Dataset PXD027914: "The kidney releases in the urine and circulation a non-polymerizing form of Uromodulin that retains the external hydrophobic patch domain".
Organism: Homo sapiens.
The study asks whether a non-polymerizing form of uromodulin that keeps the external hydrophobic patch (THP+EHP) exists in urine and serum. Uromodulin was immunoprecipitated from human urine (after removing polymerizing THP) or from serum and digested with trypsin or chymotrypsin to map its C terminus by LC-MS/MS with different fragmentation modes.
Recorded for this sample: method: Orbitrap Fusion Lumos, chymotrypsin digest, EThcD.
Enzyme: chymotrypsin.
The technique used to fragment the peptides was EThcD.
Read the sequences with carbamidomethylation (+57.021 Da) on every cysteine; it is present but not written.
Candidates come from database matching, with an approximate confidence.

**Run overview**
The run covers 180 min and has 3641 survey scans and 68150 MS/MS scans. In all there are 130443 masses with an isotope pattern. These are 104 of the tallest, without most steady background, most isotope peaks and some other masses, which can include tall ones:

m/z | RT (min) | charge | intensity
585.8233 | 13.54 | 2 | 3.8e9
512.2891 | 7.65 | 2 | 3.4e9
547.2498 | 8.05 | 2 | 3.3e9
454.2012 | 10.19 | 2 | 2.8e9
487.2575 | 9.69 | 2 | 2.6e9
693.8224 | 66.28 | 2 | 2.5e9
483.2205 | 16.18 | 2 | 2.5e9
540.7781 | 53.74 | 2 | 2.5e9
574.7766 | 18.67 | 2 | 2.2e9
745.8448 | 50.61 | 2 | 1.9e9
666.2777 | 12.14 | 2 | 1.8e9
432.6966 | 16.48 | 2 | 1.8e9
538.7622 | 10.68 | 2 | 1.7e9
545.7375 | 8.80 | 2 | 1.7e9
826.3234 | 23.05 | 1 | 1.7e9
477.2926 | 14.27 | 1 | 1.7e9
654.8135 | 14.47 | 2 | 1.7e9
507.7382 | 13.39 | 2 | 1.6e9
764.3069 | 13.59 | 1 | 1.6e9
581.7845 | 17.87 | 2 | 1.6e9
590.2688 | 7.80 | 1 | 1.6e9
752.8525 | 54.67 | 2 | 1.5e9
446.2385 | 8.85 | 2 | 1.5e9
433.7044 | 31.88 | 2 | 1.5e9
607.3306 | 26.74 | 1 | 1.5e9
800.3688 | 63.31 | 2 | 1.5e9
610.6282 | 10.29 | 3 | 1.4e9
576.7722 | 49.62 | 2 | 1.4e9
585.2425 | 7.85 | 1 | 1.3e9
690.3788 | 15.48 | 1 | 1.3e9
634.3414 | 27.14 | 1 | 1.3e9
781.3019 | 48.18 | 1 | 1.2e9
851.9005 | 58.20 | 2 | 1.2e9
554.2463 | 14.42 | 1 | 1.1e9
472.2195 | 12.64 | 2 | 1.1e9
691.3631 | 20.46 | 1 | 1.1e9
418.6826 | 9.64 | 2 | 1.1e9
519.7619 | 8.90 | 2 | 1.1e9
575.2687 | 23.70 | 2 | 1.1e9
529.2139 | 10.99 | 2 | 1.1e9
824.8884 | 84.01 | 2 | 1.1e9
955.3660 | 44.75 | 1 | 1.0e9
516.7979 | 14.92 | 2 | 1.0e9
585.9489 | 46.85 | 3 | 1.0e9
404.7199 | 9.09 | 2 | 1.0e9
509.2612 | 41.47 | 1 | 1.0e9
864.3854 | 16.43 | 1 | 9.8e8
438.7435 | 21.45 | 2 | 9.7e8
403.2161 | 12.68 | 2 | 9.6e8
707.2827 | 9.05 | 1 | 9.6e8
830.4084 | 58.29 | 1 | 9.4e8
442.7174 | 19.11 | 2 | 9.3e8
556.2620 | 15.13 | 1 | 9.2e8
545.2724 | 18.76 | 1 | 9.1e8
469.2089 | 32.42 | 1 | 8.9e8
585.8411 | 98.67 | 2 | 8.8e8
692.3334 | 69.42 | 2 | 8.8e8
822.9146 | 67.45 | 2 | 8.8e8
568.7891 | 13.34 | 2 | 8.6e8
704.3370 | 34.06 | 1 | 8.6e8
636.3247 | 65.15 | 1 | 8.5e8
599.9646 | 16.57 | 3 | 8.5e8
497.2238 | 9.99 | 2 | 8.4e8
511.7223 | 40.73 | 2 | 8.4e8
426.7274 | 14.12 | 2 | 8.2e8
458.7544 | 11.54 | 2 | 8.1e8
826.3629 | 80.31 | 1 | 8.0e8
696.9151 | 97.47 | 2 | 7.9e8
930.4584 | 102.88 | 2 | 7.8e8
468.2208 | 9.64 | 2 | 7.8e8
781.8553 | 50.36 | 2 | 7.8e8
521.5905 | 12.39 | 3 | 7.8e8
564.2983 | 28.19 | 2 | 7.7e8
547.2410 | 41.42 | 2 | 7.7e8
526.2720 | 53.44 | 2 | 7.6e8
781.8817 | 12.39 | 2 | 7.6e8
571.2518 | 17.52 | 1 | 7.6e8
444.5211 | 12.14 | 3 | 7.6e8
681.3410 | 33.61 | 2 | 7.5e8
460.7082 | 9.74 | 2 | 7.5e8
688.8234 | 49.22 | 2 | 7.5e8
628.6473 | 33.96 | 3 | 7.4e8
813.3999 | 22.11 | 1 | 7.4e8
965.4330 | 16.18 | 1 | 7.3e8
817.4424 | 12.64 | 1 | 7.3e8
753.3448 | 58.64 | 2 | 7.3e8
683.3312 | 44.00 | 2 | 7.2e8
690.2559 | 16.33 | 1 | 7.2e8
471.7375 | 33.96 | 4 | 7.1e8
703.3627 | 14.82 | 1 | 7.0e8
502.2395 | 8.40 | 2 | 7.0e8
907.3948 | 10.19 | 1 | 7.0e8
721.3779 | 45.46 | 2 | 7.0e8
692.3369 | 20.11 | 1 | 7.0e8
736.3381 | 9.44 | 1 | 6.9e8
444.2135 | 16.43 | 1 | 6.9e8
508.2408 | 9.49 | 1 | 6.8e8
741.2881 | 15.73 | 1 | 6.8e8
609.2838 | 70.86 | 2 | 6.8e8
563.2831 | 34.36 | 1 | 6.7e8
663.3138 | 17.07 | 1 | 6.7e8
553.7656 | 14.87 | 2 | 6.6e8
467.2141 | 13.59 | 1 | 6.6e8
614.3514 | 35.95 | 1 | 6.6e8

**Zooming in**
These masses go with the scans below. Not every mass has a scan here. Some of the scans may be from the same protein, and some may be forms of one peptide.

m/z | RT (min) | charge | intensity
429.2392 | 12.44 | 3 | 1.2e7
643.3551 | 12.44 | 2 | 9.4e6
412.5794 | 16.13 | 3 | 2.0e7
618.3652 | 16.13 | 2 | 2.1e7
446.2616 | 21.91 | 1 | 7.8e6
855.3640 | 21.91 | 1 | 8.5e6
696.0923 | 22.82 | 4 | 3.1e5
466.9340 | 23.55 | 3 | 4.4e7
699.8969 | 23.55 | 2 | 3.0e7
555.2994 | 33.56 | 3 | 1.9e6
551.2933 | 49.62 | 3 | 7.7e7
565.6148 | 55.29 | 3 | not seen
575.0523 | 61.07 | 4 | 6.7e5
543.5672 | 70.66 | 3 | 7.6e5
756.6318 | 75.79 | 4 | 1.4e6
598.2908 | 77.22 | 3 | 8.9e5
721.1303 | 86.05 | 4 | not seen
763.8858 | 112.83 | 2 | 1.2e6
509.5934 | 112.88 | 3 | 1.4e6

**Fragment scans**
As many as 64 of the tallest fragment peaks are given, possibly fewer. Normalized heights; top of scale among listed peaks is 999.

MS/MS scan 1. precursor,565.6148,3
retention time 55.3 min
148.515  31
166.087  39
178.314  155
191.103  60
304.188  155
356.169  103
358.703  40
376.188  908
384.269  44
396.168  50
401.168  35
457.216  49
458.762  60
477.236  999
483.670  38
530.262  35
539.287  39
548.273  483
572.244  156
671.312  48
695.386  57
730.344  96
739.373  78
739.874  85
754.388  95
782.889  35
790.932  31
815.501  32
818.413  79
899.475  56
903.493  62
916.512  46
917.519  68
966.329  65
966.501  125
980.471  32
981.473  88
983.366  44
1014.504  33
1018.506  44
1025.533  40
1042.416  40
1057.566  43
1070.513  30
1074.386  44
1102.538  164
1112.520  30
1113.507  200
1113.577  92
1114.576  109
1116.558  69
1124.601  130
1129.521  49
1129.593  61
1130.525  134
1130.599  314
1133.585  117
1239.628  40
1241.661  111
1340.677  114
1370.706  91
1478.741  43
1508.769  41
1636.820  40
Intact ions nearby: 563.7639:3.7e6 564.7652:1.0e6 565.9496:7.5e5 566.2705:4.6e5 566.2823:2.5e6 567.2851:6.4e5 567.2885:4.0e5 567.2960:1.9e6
Proposed sequence: NSHTDVVPVFKEHW
Probability: 99%
Also possible: -
Peak assignments:
c5	572.244
z9	1124.601
c9	966.501
z11	1340.677
c11	1241.661
c10 13C	1114.576
c3	356.169
z5	730.344
c13(2+)	754.388
c10	1113.577
c12	1370.706
z12(2+) 13C	739.874
z12(2+)	739.373
c4	457.216
c6	671.312
z12+H	1478.741
z10	1239.628
z8	1025.533
z13(2+)	782.889

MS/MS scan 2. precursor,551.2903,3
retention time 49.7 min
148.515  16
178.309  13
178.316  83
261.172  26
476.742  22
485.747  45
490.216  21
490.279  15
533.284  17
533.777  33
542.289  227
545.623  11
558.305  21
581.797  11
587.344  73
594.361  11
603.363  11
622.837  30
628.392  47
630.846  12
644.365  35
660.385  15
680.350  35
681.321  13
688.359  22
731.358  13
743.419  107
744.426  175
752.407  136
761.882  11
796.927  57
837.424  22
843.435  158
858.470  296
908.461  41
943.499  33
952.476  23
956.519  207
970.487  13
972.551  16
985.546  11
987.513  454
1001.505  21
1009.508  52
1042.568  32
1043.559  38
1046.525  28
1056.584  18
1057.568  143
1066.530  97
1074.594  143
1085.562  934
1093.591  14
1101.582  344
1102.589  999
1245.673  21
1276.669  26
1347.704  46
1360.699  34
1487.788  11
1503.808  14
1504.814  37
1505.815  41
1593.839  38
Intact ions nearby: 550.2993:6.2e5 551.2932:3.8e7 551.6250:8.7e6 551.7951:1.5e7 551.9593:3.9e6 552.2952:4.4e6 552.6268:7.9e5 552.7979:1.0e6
Proposed sequence: IYDASNRATGIPARF
Probability: 99%
Also possible: -
Peak assignments:
c14(2+)	752.407
y7-H2O	743.419
c10	1066.530
z5	587.344
c9	1009.508
c13	1347.704
c8	908.461
z13(2+)	680.350
z6	644.365
z13+H	1360.699
z12(2+)	622.837
c12	1276.669
c7	837.424
y13(2+)	688.359
z12+H	1245.673
z9	972.551
y6	660.385
y4	490.279
c14	1503.808
c6	681.321
y12(2+)	630.846
b11(2+)	581.797
y5	603.363
z14(2+)	761.882

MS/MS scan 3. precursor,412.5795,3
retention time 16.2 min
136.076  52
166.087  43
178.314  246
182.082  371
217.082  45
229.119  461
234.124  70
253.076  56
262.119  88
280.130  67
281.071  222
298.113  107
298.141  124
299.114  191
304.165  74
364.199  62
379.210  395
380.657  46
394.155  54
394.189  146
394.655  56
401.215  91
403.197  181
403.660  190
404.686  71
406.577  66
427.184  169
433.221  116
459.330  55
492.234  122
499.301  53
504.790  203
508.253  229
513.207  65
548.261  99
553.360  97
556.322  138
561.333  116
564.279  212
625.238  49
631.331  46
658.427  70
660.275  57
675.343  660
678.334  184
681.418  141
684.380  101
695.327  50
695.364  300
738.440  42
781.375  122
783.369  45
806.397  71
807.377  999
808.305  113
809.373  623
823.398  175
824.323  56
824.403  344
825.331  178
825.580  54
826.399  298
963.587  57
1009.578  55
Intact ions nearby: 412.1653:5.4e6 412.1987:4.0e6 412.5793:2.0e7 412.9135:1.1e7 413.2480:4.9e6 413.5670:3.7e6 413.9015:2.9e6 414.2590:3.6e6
Proposed sequence: QQKPGQAPRLL
Probability: 90%
Also possible: -
Peak assignments:
c9(2+)	504.790
z6	681.418
c5	556.322
c10(2+)	561.333
c6	684.380
z5	553.360
parent-H2O(3+)	406.577
z9	963.587
c4	499.301
z7	738.440

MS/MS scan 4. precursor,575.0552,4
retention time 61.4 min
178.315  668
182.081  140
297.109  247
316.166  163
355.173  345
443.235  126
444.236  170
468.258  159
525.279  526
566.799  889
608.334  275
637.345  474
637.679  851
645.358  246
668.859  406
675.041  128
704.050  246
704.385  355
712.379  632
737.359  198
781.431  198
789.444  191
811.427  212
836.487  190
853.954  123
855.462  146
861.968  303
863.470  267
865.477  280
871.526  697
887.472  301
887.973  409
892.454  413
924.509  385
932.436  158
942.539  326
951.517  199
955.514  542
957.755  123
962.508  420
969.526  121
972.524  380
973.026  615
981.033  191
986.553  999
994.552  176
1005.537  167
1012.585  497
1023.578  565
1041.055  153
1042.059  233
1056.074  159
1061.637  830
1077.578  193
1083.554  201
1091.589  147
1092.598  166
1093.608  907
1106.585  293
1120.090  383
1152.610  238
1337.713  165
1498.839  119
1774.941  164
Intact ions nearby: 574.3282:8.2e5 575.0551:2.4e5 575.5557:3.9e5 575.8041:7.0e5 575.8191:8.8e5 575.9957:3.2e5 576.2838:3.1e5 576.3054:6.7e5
Proposed sequence: EAHLGDPKPRPLPACPRLSW
Probability: 99%
Also possible: -
Peak assignments:
c17(3+) 13C	637.679
z17(2+) 13C	973.026
c17(2+)	955.514
c5	525.279
c17(3+)	637.345
c9	962.508
z15(2+) 13C	887.973
z11(2+)	668.859
z17(2+)	972.524
c19(3+) 13C	704.385
c3	355.173
z15(2+)	887.472
c11(2+)	608.334
c19(3+)	704.050
z9	1083.554
z13(2+)	781.431
c7	737.359
y13(2+)	789.444
z11+H	1337.713
z15+H	1774.941
c4	468.258
z18(2+)	1041.055
c18(3+)	675.041

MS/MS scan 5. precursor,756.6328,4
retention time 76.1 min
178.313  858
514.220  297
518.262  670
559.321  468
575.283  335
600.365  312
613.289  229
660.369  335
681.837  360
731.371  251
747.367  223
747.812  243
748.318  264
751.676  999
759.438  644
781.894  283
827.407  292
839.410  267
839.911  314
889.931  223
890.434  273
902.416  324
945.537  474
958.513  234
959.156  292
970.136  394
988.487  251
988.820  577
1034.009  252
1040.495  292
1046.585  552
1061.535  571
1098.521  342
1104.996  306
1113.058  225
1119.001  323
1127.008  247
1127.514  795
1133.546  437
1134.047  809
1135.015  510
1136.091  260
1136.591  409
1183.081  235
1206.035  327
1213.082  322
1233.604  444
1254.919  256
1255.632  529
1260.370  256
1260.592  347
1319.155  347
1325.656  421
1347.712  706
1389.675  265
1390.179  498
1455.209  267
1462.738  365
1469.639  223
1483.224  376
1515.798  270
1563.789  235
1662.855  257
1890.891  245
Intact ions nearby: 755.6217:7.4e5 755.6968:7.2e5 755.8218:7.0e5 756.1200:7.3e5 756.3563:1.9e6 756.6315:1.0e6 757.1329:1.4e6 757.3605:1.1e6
Proposed sequence: TKSPQTVSVTAETDTVFPCEATGKPKPF
Probability: 99%
Also possible: -
Peak assignments:
c21(2+)	1134.047
c13	1347.712
c7	759.438
c10	1046.585
c9	945.537
c5	559.321
z23(2+)	1233.604
z21(2+)	1133.546
c25(2+)	1325.656
c14	1462.738
z12(2+)	681.837
c20(2+)	1098.521
c6	660.369
c23(2+)	1213.082
z15(2+) 13C	839.911
z5	600.365
z19(2+)	1040.495
c27(3+)	959.156
z14(2+)	781.894
z16(2+) 13C	890.434
z15(2+)	839.410
c16	1662.855
c19(2+)	1034.009
z13(2+)	731.371
z22(2+)	1183.081
c15	1563.789
z9	958.513
z16(2+)	889.931

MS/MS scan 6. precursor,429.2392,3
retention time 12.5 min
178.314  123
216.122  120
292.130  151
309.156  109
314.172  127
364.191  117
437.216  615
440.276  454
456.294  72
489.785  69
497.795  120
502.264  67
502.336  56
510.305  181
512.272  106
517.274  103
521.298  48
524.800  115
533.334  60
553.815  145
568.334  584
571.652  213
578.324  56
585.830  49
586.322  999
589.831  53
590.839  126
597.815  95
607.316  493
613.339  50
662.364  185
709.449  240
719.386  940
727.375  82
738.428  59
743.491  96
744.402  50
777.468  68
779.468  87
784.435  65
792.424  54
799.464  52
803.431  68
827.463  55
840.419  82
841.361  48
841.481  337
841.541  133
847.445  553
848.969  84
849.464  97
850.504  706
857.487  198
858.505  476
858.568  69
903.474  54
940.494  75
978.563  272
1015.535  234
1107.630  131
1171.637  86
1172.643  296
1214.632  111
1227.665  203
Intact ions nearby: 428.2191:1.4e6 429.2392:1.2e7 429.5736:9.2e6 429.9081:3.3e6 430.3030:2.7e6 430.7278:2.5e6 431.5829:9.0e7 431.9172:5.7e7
Proposed sequence: YQQKPGQAPRL
Probability: 99%
Also possible: -
Peak assignments:
c10(2+)	586.322
c6	719.386
z8	850.504
c3	437.216
z5	568.334
c7	847.445
z4	440.276
z9	978.563
c9	1015.535
c5	662.364
b2	292.130
z10(2+)	553.815
z10+H	1107.630
y9(2+)	497.795
c2	309.156
c10	1171.637
y4	456.294
z9(2+)	489.785
y7	738.428

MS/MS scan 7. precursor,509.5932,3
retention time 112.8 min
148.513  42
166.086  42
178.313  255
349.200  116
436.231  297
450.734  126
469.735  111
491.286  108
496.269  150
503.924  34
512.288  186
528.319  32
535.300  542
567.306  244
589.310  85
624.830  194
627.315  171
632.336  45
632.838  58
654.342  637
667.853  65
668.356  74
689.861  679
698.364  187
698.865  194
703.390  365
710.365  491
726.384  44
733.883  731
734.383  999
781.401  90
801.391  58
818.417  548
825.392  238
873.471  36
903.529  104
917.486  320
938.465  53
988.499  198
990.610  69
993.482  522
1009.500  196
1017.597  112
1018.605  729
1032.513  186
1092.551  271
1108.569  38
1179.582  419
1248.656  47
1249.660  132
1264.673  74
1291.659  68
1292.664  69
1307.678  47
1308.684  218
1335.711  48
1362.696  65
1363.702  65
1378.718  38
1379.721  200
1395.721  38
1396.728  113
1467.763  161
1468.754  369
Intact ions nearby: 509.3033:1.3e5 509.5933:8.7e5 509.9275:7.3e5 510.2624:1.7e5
Proposed sequence: DFRVAPDVDFKAF
Probability: 99%
Also possible: -
Peak assignments:
c12(2+)	689.861
c11(2+)	654.342
c7	818.417
c4	535.300
z9	993.482
z6	710.365
c10	1179.582
c6	703.390
c8	917.486
c3	436.231
z10	1092.551
z7	825.392
y9	1009.500
z11(2+)	624.830
z12(2+) 13C	698.865
z12(2+)	698.364
y4	512.288
c9	1032.513
y5	627.315
z4	496.269
z11+H	1249.660
b8(2+)	450.734
z3	349.200
z12+H	1396.728
y8(2+)	469.735
b5	589.310
y11	1264.673
b6-H2O	668.356
b7	801.391
y11(2+)	632.838
y8	938.465
z11	1248.656
c11	1307.678
y6	726.384
y1	166.086
y10	1108.569
c12	1378.718
z12	1395.721

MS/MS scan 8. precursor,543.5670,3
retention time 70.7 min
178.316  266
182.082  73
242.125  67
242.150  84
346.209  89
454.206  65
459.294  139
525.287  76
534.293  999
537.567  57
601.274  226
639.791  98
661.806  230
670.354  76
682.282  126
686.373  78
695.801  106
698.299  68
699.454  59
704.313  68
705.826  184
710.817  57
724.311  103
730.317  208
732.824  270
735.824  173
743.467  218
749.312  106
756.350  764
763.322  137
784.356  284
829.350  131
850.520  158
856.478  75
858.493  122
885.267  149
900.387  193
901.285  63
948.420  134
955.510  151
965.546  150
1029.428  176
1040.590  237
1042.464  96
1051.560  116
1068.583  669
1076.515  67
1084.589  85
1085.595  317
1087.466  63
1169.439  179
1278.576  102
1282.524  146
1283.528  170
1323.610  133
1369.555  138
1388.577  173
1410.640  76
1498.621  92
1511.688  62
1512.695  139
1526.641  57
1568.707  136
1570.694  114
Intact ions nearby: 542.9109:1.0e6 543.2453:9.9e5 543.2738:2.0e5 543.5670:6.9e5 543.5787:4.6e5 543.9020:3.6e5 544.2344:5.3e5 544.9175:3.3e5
Proposed sequence: SHDPFEAFKDSEGY
Probability: 99%
Also possible: -
Peak assignments:
c13(2+)	732.824
c5	601.274
c6	730.317
z8	900.387
z9	1029.428
z12	1388.577
z13(2+)	763.322
c8	948.420
z7	829.350
z6	682.282
b12(2+)	695.801
b13(2+)	724.311
c11	1278.576
c11(2+)	639.791
b9-NH3	1042.464
y1	182.082
c12(2+)	704.313
y6	698.299
c9	1076.515
c2	242.125
c4	454.206
parent-H2O(3+)	537.567
z13+H	1526.641

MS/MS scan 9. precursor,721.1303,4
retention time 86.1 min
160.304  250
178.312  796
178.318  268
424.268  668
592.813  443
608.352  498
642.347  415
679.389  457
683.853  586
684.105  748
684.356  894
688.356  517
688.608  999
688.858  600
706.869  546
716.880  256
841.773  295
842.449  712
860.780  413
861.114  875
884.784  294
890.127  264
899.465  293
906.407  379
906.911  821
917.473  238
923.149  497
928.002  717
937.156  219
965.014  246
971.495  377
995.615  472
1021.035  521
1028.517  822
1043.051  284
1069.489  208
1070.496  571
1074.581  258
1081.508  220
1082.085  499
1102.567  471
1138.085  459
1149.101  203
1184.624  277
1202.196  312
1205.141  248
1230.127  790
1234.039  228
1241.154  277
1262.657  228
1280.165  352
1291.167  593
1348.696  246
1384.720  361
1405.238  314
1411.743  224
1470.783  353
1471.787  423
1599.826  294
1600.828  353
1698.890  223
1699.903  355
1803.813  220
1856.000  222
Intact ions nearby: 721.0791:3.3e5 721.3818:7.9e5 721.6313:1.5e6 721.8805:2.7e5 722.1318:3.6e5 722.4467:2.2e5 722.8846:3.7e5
Proposed sequence: GLHVSPAYEGRVEQPPPPRNPLDGSVL
Probability: 99%
Also possible: -
Peak assignments:
c24(3+)	861.114
c10	1028.517
z23(2+)	1230.127
z17(2+)	928.002
c8	842.449
c4	424.268
c24(2+)	1291.167
c13(2+)	706.869
z19(2+)	1021.035
c6	608.352
c26(3+)	923.149
z20(2+)	1102.567
z21(2+)	1138.085
c7	679.389
c11(2+)	592.813
z14+H	1471.787
c12(2+)	642.347
c9	971.495
z16+H	1699.903
z15+H	1600.828
z14	1470.783
z15	1599.826
c19(2+)	1043.051
c11	1184.624
c25(3+)	890.127
parent-NH3(4+)	716.880
c22(2+)	1205.141
b26(3+)	917.473
c23(2+)	1262.657
z16	1698.890
z17+H	1856.000

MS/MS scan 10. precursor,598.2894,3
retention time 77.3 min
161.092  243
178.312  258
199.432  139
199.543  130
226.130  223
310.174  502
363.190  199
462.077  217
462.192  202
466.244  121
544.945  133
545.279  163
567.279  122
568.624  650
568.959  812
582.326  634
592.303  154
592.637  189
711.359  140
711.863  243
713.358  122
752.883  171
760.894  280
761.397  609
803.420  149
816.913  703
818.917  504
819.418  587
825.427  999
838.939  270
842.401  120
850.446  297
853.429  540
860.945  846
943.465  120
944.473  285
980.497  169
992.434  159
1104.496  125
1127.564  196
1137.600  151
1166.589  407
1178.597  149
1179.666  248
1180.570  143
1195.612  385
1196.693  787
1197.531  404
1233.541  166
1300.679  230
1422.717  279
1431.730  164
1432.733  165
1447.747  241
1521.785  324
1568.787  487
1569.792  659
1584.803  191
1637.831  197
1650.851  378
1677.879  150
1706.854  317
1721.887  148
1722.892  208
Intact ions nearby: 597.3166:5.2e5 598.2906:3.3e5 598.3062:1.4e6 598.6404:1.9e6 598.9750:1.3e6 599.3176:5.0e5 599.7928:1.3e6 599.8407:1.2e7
Proposed sequence: HLPSSSSEFDERIAAF
Probability: 85%
Also possible: -
Peak assignments:
c11	1233.541
y7-H2O	803.420
c10	1104.496
c7	713.358
c8	842.401

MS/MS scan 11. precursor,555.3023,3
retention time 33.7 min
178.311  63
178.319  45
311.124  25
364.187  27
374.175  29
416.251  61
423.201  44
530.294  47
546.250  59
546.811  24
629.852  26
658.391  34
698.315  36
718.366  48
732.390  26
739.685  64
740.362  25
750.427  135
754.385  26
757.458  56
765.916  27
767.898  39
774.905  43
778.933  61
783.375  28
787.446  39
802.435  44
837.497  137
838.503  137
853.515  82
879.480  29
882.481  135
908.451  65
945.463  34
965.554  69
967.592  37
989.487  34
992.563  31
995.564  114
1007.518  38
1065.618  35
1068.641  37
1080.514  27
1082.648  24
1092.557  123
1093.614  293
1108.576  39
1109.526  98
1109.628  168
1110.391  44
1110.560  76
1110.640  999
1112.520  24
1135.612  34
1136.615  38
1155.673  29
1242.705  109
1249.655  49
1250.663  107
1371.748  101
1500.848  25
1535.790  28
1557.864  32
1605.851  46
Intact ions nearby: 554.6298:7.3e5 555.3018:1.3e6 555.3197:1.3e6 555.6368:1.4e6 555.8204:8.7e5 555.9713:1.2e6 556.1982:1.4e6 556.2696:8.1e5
Proposed sequence: LSPTNKVIPTSSEKY
Probability: 99%
Also possible: -
Peak assignments:
c14(2+)	750.427
c12	1242.705
z11+H	1250.663
c13	1371.748
b8	853.515
z8	908.451
c4	416.251
c7	757.458
z11	1249.655
c5	530.294
z3	423.201
z14(2+)	767.898
z10+H	1136.615
z9	1007.518
c9	967.592
c10	1068.641
z6	698.315
z10	1135.612
c6	658.391
c11	1155.673
z14+H	1535.790
y13(2+)	732.390

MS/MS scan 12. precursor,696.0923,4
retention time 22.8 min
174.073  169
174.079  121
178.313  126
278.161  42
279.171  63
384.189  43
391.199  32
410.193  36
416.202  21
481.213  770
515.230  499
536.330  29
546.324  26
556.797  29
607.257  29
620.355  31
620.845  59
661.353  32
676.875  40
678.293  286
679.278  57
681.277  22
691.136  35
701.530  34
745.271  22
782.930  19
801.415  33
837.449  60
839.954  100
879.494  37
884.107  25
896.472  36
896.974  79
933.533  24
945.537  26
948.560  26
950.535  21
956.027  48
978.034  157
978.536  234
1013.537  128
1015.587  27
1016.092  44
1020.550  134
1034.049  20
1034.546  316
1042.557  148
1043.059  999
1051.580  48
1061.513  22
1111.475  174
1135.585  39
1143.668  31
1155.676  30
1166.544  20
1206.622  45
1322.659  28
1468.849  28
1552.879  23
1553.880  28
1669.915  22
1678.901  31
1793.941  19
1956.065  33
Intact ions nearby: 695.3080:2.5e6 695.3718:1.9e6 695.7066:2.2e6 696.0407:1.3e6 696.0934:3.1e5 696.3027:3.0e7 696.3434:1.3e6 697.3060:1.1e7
Proposed sequence: no peptide assigned

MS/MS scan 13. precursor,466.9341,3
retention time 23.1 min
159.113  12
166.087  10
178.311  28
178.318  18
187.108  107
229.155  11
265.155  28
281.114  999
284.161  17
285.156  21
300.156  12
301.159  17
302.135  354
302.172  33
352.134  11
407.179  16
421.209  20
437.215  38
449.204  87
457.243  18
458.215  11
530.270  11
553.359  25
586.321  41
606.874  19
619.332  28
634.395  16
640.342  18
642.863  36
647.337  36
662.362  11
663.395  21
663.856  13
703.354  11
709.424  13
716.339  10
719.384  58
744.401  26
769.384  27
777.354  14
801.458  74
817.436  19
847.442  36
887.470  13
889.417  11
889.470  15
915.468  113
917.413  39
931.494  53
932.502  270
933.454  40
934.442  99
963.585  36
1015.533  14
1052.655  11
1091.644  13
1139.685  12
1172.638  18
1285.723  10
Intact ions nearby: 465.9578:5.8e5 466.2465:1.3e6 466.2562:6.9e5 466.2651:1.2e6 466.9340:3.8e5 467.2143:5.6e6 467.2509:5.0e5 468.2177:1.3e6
Relative to scan 6, the neutral mass is about 113.08 Da heavier. Recurring here: that scan's c3, c5, c6, c7, c9 and c10(2+). Moved by the same mass: that scan's z4 to 553.359 (z5 here), z8 to 963.585 (z9 here), z9 to 1091.644 (z10 here).
Proposed sequence: YQQKPGQAPRLL
Probability: 90%
Also possible: -
Peak assignments:
c6	719.384
c10(2+)	586.321
c3	437.215
c11(2+)	642.863
z9	963.585
c7	847.442
z5	553.359
c9	1015.533
z10	1091.644
b4-H2O	530.270
c5	662.362

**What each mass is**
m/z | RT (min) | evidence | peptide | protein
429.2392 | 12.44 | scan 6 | YQQKPGQAPRL | IGKV3D-11 (or a close relative)
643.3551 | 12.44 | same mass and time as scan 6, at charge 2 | YQQKPGQAPRL | IGKV3D-11 (or a close relative)
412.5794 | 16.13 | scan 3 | QQKPGQAPRLL | IGKV3D-11 (or a close relative)
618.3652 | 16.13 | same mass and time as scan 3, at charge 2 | QQKPGQAPRLL | IGKV3D-11 (or a close relative)
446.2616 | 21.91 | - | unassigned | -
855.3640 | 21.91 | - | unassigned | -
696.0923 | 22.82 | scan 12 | unassigned | -
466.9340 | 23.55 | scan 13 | YQQKPGQAPRLL | IGKV3D-11 (or a close relative)
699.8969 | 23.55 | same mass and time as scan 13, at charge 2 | YQQKPGQAPRLL | IGKV3D-11 (or a close relative)
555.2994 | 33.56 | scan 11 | LSPTNKVIPTSSEKY | MXRA5
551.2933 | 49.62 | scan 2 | IYDASNRATGIPARF | IGKV3D-11 (or a close relative)
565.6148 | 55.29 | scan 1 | NSHTDVVPVFKEHW | ACY1
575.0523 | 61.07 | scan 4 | EAHLGDPKPRPLPACPRLSW | MBTPS1
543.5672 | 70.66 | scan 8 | SHDPFEAFKDSEGY | ACY1
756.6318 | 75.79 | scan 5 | TKSPQTVSVTAETDTVFPCEATGKPKPF | MXRA5
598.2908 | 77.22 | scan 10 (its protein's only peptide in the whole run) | HLPSSSSEFDERIAAF | HEG1 (rests on one peptide)
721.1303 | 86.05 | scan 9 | GLHVSPAYEGRVEQPPPPRNPLDGSVL | NECTIN4
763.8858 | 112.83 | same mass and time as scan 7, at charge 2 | DFRVAPDVDFKAF | ACY1
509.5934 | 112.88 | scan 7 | DFRVAPDVDFKAF | ACY1

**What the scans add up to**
- Scans 1, 7 and 8: 3 peptides of Aminoacylase-1 (ACY1, Q03154). These scans cover residues 78-105 and 274-286 of its 408 residues.
- Scans 2, 3, 6 and 13: 4 peptides of Immunoglobulin kappa variable 3D-11 (IGKV3D-11, A0A0A0MRZ8). These scans cover residues 56-82 of its 115 residues. Each could also come from a close relative.
- Scans 5 and 11: 2 peptides of Matrix-remodeling-associated protein 5 (MXRA5, Q9NR99). These scans cover residues 1857-1884 and 2381-2395 of its 2828 residues.